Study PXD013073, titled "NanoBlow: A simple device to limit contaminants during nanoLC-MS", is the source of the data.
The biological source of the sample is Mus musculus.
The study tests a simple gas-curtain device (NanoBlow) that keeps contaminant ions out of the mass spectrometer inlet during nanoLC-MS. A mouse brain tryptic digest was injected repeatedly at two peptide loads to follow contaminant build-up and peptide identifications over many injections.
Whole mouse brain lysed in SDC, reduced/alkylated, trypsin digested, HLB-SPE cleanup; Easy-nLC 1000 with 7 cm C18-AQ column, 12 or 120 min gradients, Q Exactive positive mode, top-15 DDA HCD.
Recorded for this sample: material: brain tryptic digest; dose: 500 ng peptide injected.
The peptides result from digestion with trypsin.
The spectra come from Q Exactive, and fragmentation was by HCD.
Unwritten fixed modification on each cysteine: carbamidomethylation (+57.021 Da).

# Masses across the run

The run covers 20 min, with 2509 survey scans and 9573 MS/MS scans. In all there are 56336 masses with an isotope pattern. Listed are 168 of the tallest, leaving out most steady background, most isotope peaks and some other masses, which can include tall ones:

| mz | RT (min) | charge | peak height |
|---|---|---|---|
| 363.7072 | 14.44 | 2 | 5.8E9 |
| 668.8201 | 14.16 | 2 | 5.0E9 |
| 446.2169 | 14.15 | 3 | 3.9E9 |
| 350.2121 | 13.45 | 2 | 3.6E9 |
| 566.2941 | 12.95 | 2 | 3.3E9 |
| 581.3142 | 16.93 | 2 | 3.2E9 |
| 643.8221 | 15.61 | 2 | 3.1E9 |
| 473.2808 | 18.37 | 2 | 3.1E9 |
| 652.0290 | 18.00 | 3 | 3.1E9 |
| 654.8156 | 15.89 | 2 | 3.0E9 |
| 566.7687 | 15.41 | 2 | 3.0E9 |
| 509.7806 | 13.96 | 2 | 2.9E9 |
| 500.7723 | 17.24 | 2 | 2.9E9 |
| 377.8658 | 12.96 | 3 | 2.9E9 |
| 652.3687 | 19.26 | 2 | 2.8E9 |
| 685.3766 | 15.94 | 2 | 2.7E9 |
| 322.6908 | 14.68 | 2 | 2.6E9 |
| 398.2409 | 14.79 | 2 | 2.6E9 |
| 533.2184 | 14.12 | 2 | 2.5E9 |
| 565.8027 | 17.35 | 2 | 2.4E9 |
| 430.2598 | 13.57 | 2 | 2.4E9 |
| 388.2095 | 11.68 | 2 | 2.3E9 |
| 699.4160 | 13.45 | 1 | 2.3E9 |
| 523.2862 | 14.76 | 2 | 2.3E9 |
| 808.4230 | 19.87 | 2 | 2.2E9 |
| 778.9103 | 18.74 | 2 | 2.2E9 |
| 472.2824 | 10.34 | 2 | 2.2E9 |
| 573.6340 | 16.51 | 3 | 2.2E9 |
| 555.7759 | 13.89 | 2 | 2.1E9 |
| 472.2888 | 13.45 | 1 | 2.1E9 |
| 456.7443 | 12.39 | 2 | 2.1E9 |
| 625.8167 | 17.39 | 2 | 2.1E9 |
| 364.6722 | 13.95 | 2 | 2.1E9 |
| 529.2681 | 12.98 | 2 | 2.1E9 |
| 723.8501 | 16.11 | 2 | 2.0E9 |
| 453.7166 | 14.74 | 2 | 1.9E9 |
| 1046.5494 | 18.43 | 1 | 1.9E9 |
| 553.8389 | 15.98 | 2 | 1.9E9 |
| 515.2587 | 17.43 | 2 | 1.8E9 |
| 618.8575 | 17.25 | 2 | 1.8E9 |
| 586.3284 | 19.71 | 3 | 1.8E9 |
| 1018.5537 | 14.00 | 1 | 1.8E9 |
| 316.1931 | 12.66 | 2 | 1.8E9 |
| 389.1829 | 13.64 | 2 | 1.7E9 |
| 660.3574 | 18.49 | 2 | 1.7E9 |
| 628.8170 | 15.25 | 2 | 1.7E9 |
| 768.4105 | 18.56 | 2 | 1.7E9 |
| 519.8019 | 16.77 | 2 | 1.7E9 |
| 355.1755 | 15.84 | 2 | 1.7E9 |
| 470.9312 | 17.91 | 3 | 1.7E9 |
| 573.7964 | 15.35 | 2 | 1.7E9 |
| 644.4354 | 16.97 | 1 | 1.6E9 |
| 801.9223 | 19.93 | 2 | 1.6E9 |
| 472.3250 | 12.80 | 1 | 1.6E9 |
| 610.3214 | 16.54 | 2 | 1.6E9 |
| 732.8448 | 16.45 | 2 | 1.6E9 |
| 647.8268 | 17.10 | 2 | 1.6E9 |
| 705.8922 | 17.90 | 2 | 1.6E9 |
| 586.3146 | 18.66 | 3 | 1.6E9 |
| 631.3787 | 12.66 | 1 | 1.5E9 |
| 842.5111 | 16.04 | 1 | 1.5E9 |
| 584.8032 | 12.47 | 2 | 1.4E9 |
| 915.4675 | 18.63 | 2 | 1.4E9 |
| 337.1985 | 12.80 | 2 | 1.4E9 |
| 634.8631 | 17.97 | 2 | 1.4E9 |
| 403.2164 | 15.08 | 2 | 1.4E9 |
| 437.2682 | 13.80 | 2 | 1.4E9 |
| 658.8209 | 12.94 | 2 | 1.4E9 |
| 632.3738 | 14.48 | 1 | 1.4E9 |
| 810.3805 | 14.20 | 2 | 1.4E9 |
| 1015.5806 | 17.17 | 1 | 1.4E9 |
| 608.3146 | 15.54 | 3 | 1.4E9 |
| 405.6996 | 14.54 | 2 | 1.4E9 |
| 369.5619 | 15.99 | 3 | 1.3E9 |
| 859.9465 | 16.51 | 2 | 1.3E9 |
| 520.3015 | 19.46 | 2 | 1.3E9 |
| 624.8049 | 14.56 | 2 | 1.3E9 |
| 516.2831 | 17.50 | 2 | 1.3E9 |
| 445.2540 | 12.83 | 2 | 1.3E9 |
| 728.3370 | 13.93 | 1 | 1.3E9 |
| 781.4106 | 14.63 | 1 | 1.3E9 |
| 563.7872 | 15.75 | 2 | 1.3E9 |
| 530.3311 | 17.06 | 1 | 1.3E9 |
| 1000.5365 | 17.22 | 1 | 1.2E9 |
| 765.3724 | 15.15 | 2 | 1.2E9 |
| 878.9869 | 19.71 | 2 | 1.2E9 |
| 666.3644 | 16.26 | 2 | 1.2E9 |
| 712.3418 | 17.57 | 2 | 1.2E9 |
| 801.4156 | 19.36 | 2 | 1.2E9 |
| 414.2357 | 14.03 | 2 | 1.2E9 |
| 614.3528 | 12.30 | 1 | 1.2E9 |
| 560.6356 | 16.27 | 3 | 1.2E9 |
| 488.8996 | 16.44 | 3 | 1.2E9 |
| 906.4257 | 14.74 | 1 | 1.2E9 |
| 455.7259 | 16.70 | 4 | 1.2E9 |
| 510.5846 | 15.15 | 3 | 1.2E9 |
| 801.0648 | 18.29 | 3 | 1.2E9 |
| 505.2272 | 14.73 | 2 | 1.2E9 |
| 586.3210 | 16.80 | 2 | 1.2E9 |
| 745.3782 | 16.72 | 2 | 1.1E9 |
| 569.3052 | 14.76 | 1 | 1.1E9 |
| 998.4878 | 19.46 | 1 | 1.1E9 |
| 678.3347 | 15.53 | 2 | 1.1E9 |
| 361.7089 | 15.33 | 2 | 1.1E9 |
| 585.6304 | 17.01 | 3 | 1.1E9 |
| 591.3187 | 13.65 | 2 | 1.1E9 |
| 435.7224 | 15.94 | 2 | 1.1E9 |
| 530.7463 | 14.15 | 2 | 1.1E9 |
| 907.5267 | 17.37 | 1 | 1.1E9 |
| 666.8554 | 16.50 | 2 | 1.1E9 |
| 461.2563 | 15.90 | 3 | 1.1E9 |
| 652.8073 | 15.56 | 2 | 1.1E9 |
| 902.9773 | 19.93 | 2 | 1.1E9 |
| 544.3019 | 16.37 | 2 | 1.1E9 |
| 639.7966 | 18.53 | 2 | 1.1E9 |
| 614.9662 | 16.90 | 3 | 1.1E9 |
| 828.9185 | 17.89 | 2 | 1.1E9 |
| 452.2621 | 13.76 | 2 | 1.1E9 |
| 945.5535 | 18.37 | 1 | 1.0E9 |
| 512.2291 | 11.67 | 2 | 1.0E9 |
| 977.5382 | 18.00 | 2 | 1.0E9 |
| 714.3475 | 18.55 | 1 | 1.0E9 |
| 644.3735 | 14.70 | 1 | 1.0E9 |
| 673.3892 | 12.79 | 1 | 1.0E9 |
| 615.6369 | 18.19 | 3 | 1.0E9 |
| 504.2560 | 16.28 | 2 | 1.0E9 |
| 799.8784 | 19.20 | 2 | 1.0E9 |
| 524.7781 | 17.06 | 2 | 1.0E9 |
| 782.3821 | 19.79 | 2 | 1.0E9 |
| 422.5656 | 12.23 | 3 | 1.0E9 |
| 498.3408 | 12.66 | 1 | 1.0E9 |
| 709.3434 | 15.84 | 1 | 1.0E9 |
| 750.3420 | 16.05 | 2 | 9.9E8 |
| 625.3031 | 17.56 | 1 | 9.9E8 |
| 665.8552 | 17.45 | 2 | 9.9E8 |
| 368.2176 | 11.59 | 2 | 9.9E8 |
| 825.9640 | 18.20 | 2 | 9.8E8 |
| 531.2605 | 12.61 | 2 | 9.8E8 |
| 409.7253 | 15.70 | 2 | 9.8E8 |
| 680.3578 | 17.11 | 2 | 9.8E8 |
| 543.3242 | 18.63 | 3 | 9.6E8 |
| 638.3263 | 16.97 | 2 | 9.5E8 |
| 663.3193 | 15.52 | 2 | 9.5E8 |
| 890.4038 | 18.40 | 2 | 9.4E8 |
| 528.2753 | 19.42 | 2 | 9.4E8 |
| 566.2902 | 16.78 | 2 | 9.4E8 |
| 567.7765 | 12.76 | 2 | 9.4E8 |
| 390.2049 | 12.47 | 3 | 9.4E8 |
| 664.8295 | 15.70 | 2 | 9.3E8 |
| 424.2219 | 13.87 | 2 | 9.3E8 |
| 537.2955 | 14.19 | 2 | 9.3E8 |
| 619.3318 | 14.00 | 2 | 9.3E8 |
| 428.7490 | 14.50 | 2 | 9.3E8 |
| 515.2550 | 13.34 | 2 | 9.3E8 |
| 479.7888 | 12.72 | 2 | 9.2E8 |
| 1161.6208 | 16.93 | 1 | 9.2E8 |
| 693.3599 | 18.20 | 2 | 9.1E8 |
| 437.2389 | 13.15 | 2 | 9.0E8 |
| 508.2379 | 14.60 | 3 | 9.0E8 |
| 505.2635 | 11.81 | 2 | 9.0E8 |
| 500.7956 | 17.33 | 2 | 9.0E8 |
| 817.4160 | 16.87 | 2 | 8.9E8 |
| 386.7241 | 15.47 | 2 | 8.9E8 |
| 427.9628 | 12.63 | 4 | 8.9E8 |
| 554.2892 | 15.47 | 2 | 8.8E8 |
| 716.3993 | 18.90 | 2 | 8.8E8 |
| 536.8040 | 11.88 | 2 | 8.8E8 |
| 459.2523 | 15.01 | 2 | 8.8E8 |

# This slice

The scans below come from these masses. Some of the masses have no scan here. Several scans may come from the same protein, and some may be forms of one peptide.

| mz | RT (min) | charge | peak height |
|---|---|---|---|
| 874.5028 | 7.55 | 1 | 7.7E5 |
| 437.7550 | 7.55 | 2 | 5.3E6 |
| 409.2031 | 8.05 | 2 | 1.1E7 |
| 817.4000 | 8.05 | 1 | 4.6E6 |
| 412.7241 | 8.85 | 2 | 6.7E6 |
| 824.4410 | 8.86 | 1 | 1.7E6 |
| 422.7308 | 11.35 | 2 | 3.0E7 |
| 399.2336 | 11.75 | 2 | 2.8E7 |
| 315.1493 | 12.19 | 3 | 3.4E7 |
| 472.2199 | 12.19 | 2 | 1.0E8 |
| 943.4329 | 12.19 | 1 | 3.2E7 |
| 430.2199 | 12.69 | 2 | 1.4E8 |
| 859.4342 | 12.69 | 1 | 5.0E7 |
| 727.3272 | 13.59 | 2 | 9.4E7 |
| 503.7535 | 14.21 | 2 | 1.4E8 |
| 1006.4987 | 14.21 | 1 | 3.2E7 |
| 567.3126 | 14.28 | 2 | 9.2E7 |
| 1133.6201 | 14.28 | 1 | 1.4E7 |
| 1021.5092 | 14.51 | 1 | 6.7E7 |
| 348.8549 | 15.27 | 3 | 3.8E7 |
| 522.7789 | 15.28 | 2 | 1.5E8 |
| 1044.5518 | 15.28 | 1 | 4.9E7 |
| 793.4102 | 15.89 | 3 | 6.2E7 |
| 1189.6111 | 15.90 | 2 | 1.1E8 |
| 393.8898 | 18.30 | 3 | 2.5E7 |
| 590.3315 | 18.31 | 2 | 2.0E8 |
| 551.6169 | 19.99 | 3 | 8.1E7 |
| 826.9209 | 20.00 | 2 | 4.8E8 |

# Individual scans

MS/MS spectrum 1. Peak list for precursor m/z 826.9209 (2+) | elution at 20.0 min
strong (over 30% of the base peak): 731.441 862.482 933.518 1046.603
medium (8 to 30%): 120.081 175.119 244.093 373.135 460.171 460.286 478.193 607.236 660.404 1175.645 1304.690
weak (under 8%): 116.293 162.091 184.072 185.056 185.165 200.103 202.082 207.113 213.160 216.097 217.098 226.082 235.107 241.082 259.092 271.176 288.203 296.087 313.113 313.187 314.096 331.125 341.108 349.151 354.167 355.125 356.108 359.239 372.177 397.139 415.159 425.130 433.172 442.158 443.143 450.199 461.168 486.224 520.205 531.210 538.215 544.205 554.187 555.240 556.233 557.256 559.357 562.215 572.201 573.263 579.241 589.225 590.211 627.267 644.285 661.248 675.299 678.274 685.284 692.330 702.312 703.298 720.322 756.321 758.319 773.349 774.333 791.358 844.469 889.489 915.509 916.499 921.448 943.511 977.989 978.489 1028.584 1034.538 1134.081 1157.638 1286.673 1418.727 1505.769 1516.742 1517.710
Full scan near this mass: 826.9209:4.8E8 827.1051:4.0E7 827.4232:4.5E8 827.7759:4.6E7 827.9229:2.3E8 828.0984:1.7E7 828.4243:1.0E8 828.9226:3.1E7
Ranking:
- FSNEEIAMATVTALR	almost certain, 99%
Assigned peaks: immonium F (120.081) | y1 (175.119) | internal-SN-H2O (184.072) | internal-SN (202.082) | a2 (207.113) | internal-NE-CO (216.097) | b2-H2O (217.098) | internal-NE-H2O (226.082) | b2 (235.107) | internal-EE-H2O (241.082) | internal-NE (244.093) | internal-EE (259.092) | y2-NH3 (271.176) | y2 (288.203) | internal-SNE-H2O (313.113) | internal-SNE (331.125) | b3 (349.151) | internal-EEI-H2O (354.167) | internal-NEE-H2O (355.125) | y3 (359.239) | internal-EEI (372.177) | internal-NEE (373.135) | a4 (450.199) | y4 (460.286) | b4-NH3 (461.168) | b4 (478.193) | y5 (559.357) | a5 (579.241) | b5-H2O (589.225) | b5-NH3 (590.211) | b5 (607.236) | y6 (660.404) | a6 (692.330) | b6-H2O (702.312) | b6-NH3 (703.298) | b6 (720.322) | y7 (731.441) | b7-H2O (773.349) | b7-NH3 (774.333) | b7 (791.358) | y8-H2O (844.469) | y8 (862.482) | y9-H2O (915.509) | y9-NH3 (916.499) | y9 (933.518) | y10-H2O (1028.584) | y10 (1046.603) | y11-H2O (1157.638) | y11 (1175.645) | y12-H2O (1286.673) | y12 (1304.690) | y13 (1418.727) | y14 (1505.769)

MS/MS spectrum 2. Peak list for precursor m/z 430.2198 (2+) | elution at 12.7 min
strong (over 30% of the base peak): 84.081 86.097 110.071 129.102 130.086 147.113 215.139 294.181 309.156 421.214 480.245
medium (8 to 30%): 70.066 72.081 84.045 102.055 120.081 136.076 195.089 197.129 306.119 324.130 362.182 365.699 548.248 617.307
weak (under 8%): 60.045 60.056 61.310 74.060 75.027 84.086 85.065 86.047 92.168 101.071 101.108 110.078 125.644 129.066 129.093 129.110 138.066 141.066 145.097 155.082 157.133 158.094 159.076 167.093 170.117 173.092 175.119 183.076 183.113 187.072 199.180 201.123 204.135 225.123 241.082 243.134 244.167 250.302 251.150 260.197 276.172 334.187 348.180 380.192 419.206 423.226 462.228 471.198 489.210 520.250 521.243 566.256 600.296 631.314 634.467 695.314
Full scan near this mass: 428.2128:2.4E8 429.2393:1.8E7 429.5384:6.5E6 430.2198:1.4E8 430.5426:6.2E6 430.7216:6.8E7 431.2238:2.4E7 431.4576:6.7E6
Ranking:
- ELHGEFK	almost certain, 99%
Assigned peaks: immonium E-H2O (84.045) | immonium K-NH3 (84.081) | immonium L/I (86.097) | immonium K (101.108) | a1 (102.055) | immonium H (110.071) | immonium F (120.081) | y1-H2O (129.102) | y1-NH3 (130.086) | y1 (147.113) | internal-GE-CO (159.076) | internal-HG-CO (167.093) | internal-GE (187.072) | internal-HG (195.089) | a2 (215.139) | b2-H2O (225.123) | b2 (243.134) | internal-LH (251.150) | y2-H2O (276.172) | y2 (294.181) | internal-HGE-H2O (306.119) | y5 2+ (309.156) | internal-HGE (324.130) | b3-H2O (362.182) | y6 2+ (365.699) | b3 (380.192) | b4-H2O (419.206) | parent-H2O 2+ (421.214) | y3 (423.226) | internal-HGEF (471.198) | y4 (480.245) | b5-H2O (548.248) | b5 (566.256) | y5 (617.307) | b6-H2O (695.314)

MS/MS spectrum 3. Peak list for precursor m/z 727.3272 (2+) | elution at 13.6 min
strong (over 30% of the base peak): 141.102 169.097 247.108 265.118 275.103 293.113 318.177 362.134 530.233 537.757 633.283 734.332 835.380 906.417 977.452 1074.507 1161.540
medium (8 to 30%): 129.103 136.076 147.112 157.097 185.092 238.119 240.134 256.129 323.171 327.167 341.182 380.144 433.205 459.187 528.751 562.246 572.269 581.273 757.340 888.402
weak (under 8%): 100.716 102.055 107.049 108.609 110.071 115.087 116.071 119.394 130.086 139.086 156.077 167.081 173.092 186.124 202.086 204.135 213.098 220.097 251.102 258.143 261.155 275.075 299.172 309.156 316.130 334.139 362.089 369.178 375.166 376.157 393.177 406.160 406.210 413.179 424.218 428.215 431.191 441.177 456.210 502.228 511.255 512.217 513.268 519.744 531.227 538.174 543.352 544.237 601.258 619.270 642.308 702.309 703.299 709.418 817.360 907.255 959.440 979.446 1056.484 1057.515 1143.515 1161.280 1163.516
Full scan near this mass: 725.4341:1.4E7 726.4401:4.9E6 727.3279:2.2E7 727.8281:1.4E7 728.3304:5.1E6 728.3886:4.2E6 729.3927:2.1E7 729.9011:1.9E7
Ranking: unknown

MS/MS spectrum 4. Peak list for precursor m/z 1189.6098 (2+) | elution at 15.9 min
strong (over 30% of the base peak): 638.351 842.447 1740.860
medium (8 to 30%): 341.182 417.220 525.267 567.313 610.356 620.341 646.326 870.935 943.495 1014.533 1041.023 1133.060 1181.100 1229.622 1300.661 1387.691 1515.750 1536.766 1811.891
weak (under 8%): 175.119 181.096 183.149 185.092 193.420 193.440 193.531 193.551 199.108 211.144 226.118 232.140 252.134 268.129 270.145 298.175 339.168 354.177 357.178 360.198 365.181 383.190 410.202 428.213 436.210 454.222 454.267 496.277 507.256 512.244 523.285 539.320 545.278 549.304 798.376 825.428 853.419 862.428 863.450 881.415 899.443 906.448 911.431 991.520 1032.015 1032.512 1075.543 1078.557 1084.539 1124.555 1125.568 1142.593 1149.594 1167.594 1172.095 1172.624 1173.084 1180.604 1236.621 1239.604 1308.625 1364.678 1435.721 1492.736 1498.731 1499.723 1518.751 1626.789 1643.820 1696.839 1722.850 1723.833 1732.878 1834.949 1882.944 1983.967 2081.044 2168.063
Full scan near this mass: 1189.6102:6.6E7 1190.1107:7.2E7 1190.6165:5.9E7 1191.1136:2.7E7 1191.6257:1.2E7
Ranking:
- LPSPTAAPQQSASQATPVTQGQGR	almost certain, 99%
Assigned peaks: y1 (175.119) | internal-PT-H2O (181.096) | a2 (183.149) | internal-PS (185.092) | internal-PT (199.108) | b2 (211.144) | internal-PQ (226.118) | y2 (232.140) | internal-PTA-H2O (252.134) | internal-PTA (270.145) | b3 (298.175) | internal-PTAA (341.182) | internal-PQQ (354.177) | internal-SPTA (357.178) | y3 (360.198) | internal-PSPT (383.190) | y4 (417.220) | b5 (496.277) | internal-PQQSA (512.244) | internal-PSPTAA (525.267) | a6 (539.320) | y5 (545.278) | b6-H2O (549.304) | b6 (567.313) | a7 (610.356) | b7-H2O (620.341) | b7 (638.351) | y6 (646.326) | y8-NH3 (825.428) | y8 (842.447) | y17-NH3 2+ (862.428) | y17 2+ (870.935) | y18 2+ (906.448) | y9 (943.495) | b10 (991.520) | y10 (1014.533) | y21-H2O 2+ (1032.015) | y21-NH3 2+ (1032.512) | y21 2+ (1041.023) | b11 (1078.557) | y22 2+ (1084.539) | y23-NH3 2+ (1124.555) | y11-NH3 (1125.568) | y23 2+ (1133.060) | y11 (1142.593) | b12 (1149.594) | parent-H2O 2+ (1180.604) | parent-NH3 2+ (1181.100) | y12 (1229.622) | b13 (1236.621) | y13 (1300.661) | b14 (1364.678) | y14 (1387.691) | b15 (1435.721) | y15-NH3 (1498.731) | y15-NH3 iso1 (1499.723) | y15 (1515.750) | b16-H2O (1518.751) | b16 (1536.766) | y16-NH3 (1626.789) | y16 (1643.820) | y17-H2O (1722.850) | y17-NH3 (1723.833) | b18 (1732.878) | y17 (1740.860) | y18 (1811.891) | y19 (1882.944) | y20 (1983.967) | y21 (2081.044) | y22 (2168.063)

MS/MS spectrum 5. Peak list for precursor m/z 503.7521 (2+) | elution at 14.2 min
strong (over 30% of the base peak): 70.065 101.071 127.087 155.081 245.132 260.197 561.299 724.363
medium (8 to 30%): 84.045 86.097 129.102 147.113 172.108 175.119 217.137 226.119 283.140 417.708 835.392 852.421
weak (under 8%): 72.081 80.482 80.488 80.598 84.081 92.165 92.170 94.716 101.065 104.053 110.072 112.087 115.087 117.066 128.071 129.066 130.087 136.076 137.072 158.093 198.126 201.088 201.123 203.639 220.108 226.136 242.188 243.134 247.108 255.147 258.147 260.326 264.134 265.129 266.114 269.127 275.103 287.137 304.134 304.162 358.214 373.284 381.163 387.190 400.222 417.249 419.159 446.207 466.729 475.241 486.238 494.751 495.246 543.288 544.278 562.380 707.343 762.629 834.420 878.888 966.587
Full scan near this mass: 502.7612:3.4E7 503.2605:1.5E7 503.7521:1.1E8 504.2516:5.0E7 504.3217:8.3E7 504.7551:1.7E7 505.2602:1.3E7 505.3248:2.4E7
Ranking:
- GPQYGSLER	almost certain, 99%
Assigned peaks: immonium P (70.065) | immonium E-H2O (84.045) | immonium L/I (86.097) | immonium Q (101.071) | immonium R-NH3 (112.087) | a2 (127.087) | immonium Y (136.076) | b2-H2O (137.072) | b2 (155.081) | y1-NH3 (158.093) | y1 (175.119) | internal-PQ-CO (198.126) | internal-SL (201.123) | internal-PQ (226.119) | internal-LE (243.134) | a3 (255.147) | internal-GSL (258.147) | b3-H2O (265.129) | b3-NH3 (266.114) | b3 (283.140) | y2-NH3 (287.137) | y2 (304.162) | internal-GSLE (387.190) | y3-NH3 (400.222) | y3 (417.249) | y7-H2O 2+ (417.708) | b4 (446.207) | y8-NH3 2+ (466.729) | y8 2+ (475.241) | parent-H2O 2+ (494.751) | y5-H2O (543.288) | y5-NH3 (544.278) | y5 (561.299) | y6-NH3 (707.343) | y6 (724.363) | y7-NH3 (835.392) | y7 (852.421)

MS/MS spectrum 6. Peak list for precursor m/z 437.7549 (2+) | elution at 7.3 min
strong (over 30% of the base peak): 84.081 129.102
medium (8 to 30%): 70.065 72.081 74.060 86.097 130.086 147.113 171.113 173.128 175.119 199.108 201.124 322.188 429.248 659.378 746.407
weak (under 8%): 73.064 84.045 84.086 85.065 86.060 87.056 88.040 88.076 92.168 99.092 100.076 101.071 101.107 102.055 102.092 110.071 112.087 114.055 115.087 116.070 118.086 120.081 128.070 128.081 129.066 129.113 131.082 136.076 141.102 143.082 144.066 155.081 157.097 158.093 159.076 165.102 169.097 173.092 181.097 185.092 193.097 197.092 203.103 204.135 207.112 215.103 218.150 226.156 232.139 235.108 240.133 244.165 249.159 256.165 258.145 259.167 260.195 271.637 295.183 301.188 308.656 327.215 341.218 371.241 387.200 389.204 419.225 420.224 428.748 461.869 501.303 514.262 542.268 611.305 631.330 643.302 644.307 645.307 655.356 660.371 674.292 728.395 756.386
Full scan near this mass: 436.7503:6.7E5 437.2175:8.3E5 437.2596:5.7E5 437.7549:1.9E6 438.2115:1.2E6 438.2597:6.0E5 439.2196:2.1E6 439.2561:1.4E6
Ranking:
- KSSATVGPK	almost certain, 99%
Assigned peaks: immonium P (70.065) | immonium V (72.081) | immonium T (74.060) | immonium K-NH3 (84.081) | a1 (101.107) | y1-H2O (129.102) | y1-NH3 (130.086) | y1 (147.113) | b2-NH3 (199.108) | y2-H2O (226.156) | internal-TVG-H2O (240.133) | y2 (244.165) | internal-TVG (258.145) | y3 (301.188) | parent-H2O 2+ (428.748) | parent-NH3 2+ (429.248) | y5 (501.303) | y7 (659.378) | b8 (728.395) | y8 (746.407)

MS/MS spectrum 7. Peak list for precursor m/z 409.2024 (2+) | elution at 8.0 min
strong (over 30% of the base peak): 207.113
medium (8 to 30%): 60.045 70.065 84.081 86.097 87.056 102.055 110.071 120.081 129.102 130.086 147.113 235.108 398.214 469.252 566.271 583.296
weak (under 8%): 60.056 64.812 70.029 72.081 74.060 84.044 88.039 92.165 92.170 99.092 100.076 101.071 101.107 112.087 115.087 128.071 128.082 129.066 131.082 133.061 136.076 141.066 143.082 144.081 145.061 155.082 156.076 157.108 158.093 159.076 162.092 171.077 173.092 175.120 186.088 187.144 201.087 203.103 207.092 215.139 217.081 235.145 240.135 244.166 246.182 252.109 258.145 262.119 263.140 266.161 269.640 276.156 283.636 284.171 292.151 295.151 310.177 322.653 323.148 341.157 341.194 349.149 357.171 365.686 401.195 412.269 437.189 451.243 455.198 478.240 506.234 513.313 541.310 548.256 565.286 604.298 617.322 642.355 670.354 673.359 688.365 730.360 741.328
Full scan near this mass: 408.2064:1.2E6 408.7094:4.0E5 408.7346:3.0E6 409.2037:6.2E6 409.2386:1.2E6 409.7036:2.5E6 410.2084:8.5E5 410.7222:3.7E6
Ranking:
- SFNAGGHK	almost certain, 99%
Assigned peaks: a1 (60.045) | immonium K-NH3 (84.081) | immonium N (87.056) | internal-AG-CO (101.071) | immonium K (101.107) | immonium H (110.071) | immonium F (120.081) | internal-AG (129.066) | y1-H2O (129.102) | y1-NH3 (130.086) | y1 (147.113) | internal-NA-CO (158.093) | internal-NA (186.088) | a2 (207.113) | b2 (235.108) | internal-GGH (252.109) | internal-FN (262.119) | y2-H2O (266.161) | y6-NH3 2+ (283.636) | y2 (284.171) | y6 2+ (292.151) | internal-AGGH (323.148) | y3 (341.194) | b3 (349.149) | y7-NH3 2+ (357.171) | y7 2+ (365.686) | y4 (398.214) | y5 (469.252) | y6-NH3 (566.271) | y6 (583.296) | y7 (730.360)

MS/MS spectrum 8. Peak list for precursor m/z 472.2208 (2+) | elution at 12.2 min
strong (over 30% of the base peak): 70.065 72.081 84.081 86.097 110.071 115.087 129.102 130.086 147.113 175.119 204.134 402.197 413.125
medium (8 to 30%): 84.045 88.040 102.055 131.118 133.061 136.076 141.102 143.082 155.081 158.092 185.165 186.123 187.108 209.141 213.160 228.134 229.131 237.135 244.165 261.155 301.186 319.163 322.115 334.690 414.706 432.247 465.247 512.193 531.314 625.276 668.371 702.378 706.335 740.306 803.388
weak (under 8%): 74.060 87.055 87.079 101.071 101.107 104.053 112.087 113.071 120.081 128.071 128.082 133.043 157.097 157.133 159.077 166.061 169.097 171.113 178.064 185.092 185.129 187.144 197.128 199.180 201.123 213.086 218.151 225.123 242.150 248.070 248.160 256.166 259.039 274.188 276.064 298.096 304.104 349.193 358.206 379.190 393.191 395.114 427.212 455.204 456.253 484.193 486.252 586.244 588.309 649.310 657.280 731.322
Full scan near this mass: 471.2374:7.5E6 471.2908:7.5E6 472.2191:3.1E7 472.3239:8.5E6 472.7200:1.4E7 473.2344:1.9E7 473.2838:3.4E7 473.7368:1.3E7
Ranking:
- DCHVIDGK	almost certain, 99%
Assigned peaks: immonium V (72.081) | immonium K-NH3 (84.081) | immonium L/I (86.097) | a1 (88.040) | immonium K (101.107) | immonium H (110.071) | y1-H2O (129.102) | y1-NH3 (130.086) | immonium C(cam) (133.043) | y1 (147.113) | y2-H2O (186.123) | y2-NH3 (187.108) | y2 (204.134) | a2 (248.070) | b2 (276.064) | y3 (319.163) | y6 2+ (334.690) | b3-H2O (395.114) | b3 (413.125) | y7 2+ (414.706) | y4 (432.247) | internal-HVID (465.247) | b4 (512.193) | y5 (531.314) | b5 (625.276) | y6 (668.371) | b6 (740.306)

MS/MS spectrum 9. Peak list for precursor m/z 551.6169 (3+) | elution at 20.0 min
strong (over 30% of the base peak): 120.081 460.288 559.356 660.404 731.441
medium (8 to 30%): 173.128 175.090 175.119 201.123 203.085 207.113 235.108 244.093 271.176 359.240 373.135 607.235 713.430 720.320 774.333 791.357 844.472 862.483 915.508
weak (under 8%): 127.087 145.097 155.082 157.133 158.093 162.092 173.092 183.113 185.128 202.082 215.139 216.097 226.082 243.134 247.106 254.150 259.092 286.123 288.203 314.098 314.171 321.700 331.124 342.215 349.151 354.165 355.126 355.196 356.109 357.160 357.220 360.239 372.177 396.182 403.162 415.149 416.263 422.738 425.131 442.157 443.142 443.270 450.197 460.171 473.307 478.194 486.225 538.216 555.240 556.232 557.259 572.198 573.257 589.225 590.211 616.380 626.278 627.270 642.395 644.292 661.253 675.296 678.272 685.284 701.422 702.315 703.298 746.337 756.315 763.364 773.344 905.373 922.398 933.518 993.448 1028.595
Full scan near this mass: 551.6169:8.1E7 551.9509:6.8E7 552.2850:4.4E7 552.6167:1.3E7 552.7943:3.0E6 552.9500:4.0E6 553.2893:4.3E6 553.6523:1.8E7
Same neutral mass as scan 1, at another charge and at about the same time. The peaks in common include that scan's y2, y3, y4, y5, y6, y7, y8 and y9.
Ranking:
- FSNEEIAMATVTALR	almost certain, 99%
Assigned peaks: immonium F (120.081) | internal-AT-CO (145.097) | internal-AT-H2O (155.082) | internal-IA-CO (157.133) | y1-NH3 (158.093) | internal-AT (173.092) | internal-TV-CO (173.128) | internal-AM-CO (175.090) | y1 (175.119) | internal-TV-H2O (183.113) | internal-IA (185.128) | internal-TV (201.123) | internal-SN (202.082) | internal-AM (203.085) | a2 (207.113) | internal-EI-CO (215.139) | internal-NE-CO (216.097) | internal-NE-H2O (226.082) | b2 (235.108) | internal-EI (243.134) | internal-NE (244.093) | internal-EE (259.092) | y2-NH3 (271.176) | y2 (288.203) | internal-EIA (314.171) | y6-H2O 2+ (321.700) | internal-SNE (331.124) | y3-NH3 (342.215) | b3 (349.151) | internal-EEI-H2O (354.165) | internal-NEE-H2O (355.126) | y7-H2O 2+ (357.220) | y3 (359.240) | internal-EEI (372.177) | internal-NEE (373.135) | y8-H2O 2+ (422.738) | a4 (450.197) | internal-SNEE (460.171) | y4 (460.288) | b4 (478.194) | y5 (559.356) | b5-H2O (589.225) | b5-NH3 (590.211) | b5 (607.235) | y6-H2O (642.395) | y6 (660.404) | b6-H2O (702.315) | b6-NH3 (703.298) | y7-H2O (713.430) | b6 (720.320) | y7 (731.441) | a7 (763.364) | b7-H2O (773.344) | b7-NH3 (774.333) | b7 (791.357) | y8-H2O (844.472) | y8 (862.483) | b8-NH3 (905.373) | y9-H2O (915.508) | b8 (922.398) | y9 (933.518) | y10-H2O (1028.595)

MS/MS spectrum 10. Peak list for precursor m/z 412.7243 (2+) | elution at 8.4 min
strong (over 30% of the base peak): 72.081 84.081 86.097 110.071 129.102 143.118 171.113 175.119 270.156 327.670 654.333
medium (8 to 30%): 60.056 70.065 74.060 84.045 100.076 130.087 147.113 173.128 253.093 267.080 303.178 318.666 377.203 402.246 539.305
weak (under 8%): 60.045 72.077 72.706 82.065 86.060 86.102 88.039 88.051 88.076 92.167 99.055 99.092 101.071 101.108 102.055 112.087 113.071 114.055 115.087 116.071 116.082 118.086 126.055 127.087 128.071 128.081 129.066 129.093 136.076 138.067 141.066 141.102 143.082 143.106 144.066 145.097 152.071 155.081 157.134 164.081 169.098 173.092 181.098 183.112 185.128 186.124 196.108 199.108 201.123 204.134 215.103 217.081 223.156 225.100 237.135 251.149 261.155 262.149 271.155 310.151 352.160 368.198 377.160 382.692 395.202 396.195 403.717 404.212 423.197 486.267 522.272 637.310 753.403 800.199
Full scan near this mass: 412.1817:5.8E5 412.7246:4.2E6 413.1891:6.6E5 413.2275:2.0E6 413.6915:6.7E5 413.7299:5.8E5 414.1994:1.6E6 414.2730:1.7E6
Ranking:
- AVDHVQR	almost certain, 99%
Assigned peaks: immonium V (72.081) | immonium Q-NH3 (84.045) | immonium D (88.039) | immonium Q (101.071) | immonium H (110.071) | immonium R-NH3 (112.087) | a2 (143.118) | b2 (171.113) | y1 (175.119) | internal-VD (215.103) | internal-DH-CO (225.100) | internal-HV (237.135) | internal-DH (253.093) | y4 2+ (270.156) | y2 (303.178) | y5-H2O 2+ (318.666) | y5 2+ (327.670) | internal-VDH (352.160) | y6-H2O 2+ (368.198) | y6 2+ (377.203) | a4 (395.202) | y3 (402.246) | parent-H2O 2+ (403.717) | parent-NH3 2+ (404.212) | b4 (423.197) | b5 (522.272) | y4 (539.305) | y5-NH3 (637.310) | y5 (654.333) | y6 (753.403)

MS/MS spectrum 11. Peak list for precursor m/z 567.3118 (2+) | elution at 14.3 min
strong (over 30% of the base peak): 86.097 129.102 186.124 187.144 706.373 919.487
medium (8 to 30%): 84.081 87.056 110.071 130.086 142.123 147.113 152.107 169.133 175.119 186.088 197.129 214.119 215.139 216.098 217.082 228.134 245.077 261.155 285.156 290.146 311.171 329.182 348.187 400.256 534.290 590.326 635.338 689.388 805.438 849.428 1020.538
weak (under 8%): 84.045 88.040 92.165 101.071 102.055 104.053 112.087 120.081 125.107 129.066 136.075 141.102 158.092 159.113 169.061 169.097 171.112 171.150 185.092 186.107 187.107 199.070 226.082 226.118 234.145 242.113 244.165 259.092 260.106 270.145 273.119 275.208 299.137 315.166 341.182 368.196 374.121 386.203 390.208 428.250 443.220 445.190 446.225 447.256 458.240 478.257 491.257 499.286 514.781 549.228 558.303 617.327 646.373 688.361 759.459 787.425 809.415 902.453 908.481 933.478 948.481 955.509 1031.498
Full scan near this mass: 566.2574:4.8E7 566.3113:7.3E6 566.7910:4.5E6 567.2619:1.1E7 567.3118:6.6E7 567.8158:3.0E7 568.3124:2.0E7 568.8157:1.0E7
Ranking:
- LTNVATSVSNK	almost certain, 99%
Assigned peaks: immonium K-NH3 (84.081) | immonium L/I (86.097) | immonium N (87.056) | y1-H2O (129.102) | y1-NH3 (130.086) | y1 (147.113) | internal-SV-CO (159.113) | internal-SV-H2O (169.097) | internal-VA (171.112) | internal-NV-CO (186.124) | internal-SV (187.107) | a2 (187.144) | b2-H2O (197.129) | internal-NV (214.119) | b2 (215.139) | internal-TN (216.098) | y2 (261.155) | internal-NVA (285.156) | b3-H2O (311.171) | internal-TNV (315.166) | b3 (329.182) | y3 (348.187) | internal-TNVA (386.203) | a4 (400.256) | b4 (428.250) | y4 (447.256) | b5 (499.286) | y5 (534.290) | parent-H2O 2+ (558.303) | y6-H2O (617.327) | y6 (635.338) | y7-H2O (688.361) | y7 (706.373) | y8-H2O (787.425) | y8 (805.438) | y9-NH3 (902.453) | y9 (919.487) | y10 (1020.538)

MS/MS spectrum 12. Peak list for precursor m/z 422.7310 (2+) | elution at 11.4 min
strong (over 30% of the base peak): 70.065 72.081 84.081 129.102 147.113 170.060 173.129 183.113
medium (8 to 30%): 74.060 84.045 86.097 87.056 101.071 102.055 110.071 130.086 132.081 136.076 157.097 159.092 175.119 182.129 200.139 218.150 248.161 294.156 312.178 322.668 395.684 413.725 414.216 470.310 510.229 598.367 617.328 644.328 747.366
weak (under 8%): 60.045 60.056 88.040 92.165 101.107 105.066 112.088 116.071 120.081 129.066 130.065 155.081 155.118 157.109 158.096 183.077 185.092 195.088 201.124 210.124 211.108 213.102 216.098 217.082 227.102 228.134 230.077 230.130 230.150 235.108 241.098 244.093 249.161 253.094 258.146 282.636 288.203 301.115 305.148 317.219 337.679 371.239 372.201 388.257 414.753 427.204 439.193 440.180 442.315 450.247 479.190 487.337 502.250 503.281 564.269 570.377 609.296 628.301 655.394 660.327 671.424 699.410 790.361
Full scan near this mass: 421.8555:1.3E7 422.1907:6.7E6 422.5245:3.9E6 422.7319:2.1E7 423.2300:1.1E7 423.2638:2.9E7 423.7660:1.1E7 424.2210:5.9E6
Ranking:
- QVNDAVAK	almost certain, 99%
Assigned peaks: immonium V (72.081) | immonium Q-NH3 (84.045) | immonium K-NH3 (84.081) | immonium N (87.056) | immonium D (88.040) | a1 (101.071) | immonium K (101.107) | y1-H2O (129.102) | y1-NH3 (130.086) | y1 (147.113) | a2 (200.139) | y2-NH3 (201.124) | b2-H2O (210.124) | b2-NH3 (211.108) | y2 (218.150) | b2 (228.134) | internal-NDA (301.115) | y3 (317.219) | y4 (388.257) | parent-H2O 2+ (413.725) | parent-NH3 2+ (414.216) | b4-H2O (439.193) | b4-NH3 (440.180) | y5 (503.281) | b5-H2O (510.229) | b6-H2O (609.296) | y6 (617.328)

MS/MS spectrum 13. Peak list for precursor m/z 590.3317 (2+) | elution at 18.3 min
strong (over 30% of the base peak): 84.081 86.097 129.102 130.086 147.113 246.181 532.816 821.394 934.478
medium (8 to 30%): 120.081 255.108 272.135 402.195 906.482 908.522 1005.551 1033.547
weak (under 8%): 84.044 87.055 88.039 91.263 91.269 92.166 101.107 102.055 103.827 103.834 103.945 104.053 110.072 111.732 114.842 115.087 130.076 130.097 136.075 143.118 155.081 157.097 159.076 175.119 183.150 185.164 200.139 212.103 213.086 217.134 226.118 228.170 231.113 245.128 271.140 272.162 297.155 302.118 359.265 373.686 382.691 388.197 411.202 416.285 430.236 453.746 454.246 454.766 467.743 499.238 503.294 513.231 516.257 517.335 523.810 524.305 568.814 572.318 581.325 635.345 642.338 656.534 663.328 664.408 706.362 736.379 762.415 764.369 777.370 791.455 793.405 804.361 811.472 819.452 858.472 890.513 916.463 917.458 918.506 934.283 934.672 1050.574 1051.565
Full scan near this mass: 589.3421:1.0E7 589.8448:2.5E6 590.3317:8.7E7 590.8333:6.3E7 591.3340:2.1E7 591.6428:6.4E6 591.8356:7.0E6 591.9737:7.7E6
Ranking:
- DRPFFTGLVK	almost certain, 99%
Assigned peaks: immonium K-NH3 (84.081) | immonium L/I (86.097) | a1 (88.039) | immonium K (101.107) | immonium F (120.081) | y1-H2O (129.102) | y1-NH3 (130.086) | y1 (147.113) | internal-TG (159.076) | internal-PF-CO (217.134) | y2-H2O (228.170) | internal-PF (245.128) | y2 (246.181) | b2-NH3 (255.108) | b2 (272.135) | internal-TGL (272.162) | y3 (359.265) | b6-H2O 2+ (373.686) | b6 2+ (382.691) | b7-H2O 2+ (402.195) | b7 2+ (411.202) | y4 (416.285) | y8 2+ (454.766) | b8 2+ (467.743) | b4 (516.257) | y5 (517.335) | y9-H2O 2+ (523.810) | y9-NH3 2+ (524.305) | y9 2+ (532.816) | parent-H2O 2+ (581.325) | b5 (663.328) | y6 (664.408) | a6 (736.379) | b6 (764.369) | b7-NH3 (804.361) | y7 (811.472) | b7 (821.394) | y8-H2O (890.513) | a8 (906.482) | y8 (908.522) | b8-H2O (916.463) | b8-NH3 (917.458) | b8 (934.478) | a9 (1005.551) | b9 (1033.547)

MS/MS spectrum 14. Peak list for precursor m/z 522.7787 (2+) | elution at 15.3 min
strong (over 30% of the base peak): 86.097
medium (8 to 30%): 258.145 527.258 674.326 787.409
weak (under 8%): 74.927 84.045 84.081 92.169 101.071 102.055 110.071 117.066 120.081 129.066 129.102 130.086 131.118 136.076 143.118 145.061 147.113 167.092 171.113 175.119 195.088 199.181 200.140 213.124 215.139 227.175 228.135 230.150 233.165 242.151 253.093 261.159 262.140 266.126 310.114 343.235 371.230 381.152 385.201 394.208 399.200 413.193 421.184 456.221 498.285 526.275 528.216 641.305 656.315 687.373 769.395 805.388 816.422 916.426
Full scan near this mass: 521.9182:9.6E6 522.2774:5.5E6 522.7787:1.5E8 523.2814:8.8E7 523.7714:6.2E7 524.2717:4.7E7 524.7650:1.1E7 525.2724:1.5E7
Ranking:
- SGIIFAGHDK	almost certain, 99%
Assigned peaks: immonium K-NH3 (84.081) | immonium L/I (86.097) | internal-AG-CO (101.071) | immonium H (110.071) | a2 (117.066) | immonium F (120.081) | internal-AG (129.066) | y1-H2O (129.102) | y1-NH3 (130.086) | internal-GI-CO (143.118) | b2 (145.061) | y1 (147.113) | internal-GH-CO (167.092) | internal-GI (171.113) | internal-GH (195.088) | internal-II-CO (199.181) | internal-II (227.175) | a3 (230.150) | internal-IF-CO (233.165) | internal-HD (253.093) | b3 (258.145) | internal-IF (261.159) | y2 (262.140) | internal-AGH (266.126) | internal-GHD (310.114) | a4 (343.235) | b4 (371.230) | internal-AGHD (381.152) | y7-H2O 2+ (385.201) | y7 2+ (394.208) | y3 (399.200) | internal-FAGH (413.193) | y4 (456.221) | y5 (527.258) | y6-H2O (656.315) | y6 (674.326) | y7-H2O (769.395) | y7 (787.409)

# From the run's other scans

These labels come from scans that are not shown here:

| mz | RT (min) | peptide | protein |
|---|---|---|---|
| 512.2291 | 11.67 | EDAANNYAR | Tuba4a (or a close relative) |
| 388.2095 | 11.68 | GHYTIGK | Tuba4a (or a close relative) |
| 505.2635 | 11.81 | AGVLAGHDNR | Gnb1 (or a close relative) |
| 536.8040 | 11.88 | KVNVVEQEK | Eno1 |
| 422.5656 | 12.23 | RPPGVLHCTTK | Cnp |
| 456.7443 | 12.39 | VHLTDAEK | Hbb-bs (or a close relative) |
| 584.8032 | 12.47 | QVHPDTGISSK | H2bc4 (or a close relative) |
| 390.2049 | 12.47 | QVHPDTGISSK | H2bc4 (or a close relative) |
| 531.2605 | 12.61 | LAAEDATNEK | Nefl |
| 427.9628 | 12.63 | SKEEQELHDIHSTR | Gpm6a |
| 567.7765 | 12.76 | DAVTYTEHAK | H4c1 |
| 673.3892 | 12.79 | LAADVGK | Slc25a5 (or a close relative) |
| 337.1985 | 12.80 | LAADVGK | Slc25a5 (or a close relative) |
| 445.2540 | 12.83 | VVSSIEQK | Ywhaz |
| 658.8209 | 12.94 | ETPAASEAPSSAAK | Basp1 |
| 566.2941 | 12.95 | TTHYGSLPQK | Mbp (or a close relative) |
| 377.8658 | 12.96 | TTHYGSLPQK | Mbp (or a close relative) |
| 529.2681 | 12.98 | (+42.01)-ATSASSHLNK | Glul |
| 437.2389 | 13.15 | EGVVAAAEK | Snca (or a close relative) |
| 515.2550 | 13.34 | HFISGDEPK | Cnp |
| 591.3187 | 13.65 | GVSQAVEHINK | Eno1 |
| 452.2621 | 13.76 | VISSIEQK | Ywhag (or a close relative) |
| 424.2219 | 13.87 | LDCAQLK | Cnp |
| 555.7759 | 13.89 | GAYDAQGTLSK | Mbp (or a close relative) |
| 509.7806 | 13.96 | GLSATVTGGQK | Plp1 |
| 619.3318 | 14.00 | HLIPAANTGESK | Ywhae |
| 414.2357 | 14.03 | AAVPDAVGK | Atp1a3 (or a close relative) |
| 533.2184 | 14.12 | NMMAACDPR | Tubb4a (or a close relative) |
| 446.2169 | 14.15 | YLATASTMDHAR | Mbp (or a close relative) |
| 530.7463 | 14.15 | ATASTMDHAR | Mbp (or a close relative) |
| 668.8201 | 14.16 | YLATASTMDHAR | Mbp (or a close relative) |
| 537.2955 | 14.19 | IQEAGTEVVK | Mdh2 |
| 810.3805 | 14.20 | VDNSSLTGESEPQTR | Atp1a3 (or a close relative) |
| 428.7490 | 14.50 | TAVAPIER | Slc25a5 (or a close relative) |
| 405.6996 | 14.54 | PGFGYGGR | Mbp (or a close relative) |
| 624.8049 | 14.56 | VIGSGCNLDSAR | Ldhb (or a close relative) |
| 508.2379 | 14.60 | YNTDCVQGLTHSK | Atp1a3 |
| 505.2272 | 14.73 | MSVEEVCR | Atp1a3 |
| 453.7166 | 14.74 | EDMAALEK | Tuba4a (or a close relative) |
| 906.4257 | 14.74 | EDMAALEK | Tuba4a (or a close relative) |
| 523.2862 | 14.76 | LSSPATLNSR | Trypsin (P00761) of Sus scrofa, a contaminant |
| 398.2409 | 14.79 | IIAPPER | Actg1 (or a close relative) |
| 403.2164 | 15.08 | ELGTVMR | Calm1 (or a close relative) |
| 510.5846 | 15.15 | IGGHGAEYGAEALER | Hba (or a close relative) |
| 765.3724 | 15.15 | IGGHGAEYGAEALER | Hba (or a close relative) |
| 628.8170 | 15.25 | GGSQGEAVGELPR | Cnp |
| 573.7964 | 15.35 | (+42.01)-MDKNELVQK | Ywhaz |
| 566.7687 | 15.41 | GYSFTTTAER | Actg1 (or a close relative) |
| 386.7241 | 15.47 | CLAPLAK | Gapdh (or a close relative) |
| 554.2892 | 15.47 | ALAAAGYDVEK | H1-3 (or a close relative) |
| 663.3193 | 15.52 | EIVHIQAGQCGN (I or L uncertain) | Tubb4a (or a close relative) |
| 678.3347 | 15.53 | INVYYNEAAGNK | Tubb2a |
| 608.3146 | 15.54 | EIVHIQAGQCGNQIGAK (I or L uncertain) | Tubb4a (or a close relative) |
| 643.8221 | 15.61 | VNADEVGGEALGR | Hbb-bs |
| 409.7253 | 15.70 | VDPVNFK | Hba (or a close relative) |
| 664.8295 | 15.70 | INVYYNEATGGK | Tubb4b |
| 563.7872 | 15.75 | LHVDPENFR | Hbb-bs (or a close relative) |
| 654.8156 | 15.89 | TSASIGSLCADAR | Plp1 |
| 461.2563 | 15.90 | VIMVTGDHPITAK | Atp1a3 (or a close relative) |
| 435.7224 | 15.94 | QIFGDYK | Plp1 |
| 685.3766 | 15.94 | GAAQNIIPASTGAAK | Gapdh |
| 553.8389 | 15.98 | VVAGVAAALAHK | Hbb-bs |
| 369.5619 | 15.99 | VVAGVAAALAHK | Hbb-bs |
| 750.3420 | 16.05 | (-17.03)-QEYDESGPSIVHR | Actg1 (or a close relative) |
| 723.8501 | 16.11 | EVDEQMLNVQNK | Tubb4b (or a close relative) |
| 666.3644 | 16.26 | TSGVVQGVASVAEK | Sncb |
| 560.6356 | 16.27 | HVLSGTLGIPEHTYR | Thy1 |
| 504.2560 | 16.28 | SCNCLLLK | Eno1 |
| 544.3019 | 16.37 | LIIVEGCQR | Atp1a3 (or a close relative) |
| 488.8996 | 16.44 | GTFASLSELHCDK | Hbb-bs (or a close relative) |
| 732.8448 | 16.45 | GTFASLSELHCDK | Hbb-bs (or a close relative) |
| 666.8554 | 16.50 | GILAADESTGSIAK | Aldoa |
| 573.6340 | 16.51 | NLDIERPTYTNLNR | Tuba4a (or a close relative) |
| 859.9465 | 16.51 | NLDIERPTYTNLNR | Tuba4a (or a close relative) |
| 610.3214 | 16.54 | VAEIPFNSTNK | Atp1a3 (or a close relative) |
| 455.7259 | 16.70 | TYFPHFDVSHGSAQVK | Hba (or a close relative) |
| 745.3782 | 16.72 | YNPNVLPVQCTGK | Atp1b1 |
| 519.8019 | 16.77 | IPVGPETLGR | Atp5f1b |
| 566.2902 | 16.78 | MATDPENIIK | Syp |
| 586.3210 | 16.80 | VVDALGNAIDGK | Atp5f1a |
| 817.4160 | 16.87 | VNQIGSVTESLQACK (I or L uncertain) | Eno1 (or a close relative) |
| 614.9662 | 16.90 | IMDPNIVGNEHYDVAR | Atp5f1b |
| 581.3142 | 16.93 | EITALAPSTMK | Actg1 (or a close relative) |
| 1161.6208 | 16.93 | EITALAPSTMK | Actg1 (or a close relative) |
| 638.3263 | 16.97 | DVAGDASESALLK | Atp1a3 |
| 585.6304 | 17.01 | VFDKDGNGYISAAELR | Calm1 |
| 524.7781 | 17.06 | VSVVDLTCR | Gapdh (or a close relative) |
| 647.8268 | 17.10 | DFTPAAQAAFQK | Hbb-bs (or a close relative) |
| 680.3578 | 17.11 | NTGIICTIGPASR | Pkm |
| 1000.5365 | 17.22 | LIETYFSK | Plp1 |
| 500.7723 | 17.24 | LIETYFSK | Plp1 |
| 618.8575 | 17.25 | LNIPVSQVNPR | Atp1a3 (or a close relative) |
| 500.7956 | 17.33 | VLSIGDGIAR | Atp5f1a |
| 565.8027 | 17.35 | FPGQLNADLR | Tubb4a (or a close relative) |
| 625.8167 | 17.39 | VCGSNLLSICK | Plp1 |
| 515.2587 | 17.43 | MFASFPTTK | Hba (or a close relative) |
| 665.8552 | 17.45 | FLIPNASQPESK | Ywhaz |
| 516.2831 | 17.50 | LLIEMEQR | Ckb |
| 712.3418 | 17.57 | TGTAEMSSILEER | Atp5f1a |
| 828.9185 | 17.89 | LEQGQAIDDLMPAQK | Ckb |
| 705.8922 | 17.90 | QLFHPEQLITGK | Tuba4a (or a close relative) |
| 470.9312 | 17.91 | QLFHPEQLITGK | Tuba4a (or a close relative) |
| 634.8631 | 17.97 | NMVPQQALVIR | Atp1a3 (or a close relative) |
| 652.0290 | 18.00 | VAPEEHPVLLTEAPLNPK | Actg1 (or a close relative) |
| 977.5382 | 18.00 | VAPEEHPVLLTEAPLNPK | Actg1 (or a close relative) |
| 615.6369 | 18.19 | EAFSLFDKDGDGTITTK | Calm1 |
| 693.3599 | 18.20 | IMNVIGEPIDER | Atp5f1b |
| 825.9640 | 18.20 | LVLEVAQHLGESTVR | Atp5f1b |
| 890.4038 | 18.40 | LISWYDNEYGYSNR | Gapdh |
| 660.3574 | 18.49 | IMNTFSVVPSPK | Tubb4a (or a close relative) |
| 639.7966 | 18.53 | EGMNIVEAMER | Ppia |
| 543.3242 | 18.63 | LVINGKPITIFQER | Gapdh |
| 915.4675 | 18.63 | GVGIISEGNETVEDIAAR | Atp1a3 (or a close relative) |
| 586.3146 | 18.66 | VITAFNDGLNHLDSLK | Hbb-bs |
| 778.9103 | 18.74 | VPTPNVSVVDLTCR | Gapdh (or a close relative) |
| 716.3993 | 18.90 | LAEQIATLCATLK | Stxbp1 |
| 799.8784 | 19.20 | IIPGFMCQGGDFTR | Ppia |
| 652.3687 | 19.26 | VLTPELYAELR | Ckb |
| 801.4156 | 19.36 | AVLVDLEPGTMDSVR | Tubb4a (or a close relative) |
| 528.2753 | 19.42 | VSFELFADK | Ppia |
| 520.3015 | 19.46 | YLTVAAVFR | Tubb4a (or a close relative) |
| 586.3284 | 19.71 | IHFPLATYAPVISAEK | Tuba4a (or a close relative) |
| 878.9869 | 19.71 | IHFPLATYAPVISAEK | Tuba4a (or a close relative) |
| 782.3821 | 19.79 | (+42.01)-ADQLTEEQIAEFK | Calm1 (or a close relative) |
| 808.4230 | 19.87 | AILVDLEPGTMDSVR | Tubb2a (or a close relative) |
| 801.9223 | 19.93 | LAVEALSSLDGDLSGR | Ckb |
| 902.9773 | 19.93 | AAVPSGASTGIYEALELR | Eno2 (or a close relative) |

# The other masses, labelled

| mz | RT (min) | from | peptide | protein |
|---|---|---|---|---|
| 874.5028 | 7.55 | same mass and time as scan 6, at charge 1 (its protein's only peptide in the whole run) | KSSATVGPK | H2ax (rests on one peptide) |
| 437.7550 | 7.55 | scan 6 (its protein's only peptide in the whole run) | KSSATVGPK | H2ax (rests on one peptide) |
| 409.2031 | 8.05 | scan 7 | SFNAGGHK | Vdac2 |
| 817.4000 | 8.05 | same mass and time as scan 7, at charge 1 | SFNAGGHK | Vdac2 |
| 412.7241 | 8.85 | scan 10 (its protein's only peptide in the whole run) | AVDHVQR | Tspan7 (rests on one peptide) |
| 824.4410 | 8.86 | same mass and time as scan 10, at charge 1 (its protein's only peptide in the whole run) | AVDHVQR | Tspan7 (rests on one peptide) |
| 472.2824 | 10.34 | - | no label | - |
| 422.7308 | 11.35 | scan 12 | QVNDAVAK | Aldh5a1 |
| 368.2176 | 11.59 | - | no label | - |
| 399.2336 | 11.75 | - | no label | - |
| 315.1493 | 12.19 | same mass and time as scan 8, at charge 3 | DCHVIDGK | Tppp |
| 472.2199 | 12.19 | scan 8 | DCHVIDGK | Tppp |
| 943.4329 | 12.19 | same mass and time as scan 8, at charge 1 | DCHVIDGK | Tppp |
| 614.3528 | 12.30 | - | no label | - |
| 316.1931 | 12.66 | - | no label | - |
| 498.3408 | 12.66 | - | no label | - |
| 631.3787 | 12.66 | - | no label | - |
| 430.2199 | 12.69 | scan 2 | ELHGEFK | Gpm6b |
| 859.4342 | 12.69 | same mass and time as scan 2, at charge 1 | ELHGEFK | Gpm6b |
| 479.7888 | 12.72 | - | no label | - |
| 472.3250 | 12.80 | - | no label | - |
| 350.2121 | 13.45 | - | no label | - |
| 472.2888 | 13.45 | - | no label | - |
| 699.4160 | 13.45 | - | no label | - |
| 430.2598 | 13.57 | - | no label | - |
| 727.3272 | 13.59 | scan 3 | no label | - |
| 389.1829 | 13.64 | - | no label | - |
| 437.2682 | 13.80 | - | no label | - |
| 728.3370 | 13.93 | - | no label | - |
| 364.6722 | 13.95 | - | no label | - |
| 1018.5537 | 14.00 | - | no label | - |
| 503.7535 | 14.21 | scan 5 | GPQYGSLER | Pacsin1 |
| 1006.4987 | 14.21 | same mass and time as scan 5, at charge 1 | GPQYGSLER | Pacsin1 |
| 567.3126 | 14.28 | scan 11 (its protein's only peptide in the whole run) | LTNVATSVSNK | Slc32a1 (rests on one peptide) |
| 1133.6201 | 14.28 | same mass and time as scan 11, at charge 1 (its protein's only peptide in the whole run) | LTNVATSVSNK | Slc32a1 (rests on one peptide) |
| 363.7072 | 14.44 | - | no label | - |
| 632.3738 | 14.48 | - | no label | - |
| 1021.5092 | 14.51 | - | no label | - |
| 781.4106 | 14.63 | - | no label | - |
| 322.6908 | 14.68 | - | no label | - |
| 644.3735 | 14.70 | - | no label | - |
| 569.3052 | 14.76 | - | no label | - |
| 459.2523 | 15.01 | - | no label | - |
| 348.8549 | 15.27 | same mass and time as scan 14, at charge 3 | SGIIFAGHDK | Lsamp |
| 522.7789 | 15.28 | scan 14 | SGIIFAGHDK | Lsamp |
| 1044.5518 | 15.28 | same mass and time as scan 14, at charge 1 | SGIIFAGHDK | Lsamp |
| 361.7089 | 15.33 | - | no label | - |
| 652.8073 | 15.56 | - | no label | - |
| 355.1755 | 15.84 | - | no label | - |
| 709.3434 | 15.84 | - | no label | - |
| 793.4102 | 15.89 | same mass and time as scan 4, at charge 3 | LPSPTAAPQQSASQATPVTQGQGR | Syn1 |
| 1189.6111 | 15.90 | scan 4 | LPSPTAAPQQSASQATPVTQGQGR | Syn1 |
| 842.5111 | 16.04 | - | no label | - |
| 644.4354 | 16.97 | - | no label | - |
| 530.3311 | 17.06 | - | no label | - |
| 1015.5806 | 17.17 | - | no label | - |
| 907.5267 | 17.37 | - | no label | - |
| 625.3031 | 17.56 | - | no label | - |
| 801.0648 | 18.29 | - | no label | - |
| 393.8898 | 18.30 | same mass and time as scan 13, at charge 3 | DRPFFTGLVK | Nme1 |
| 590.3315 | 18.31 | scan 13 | DRPFFTGLVK | Nme1 |
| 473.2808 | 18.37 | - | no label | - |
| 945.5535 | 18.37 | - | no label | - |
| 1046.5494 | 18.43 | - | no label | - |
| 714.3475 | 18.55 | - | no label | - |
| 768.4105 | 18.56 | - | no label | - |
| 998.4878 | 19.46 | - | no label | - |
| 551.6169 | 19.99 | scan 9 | FSNEEIAMATVTALR | Aldoa |
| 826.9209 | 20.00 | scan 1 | FSNEEIAMATVTALR | Aldoa |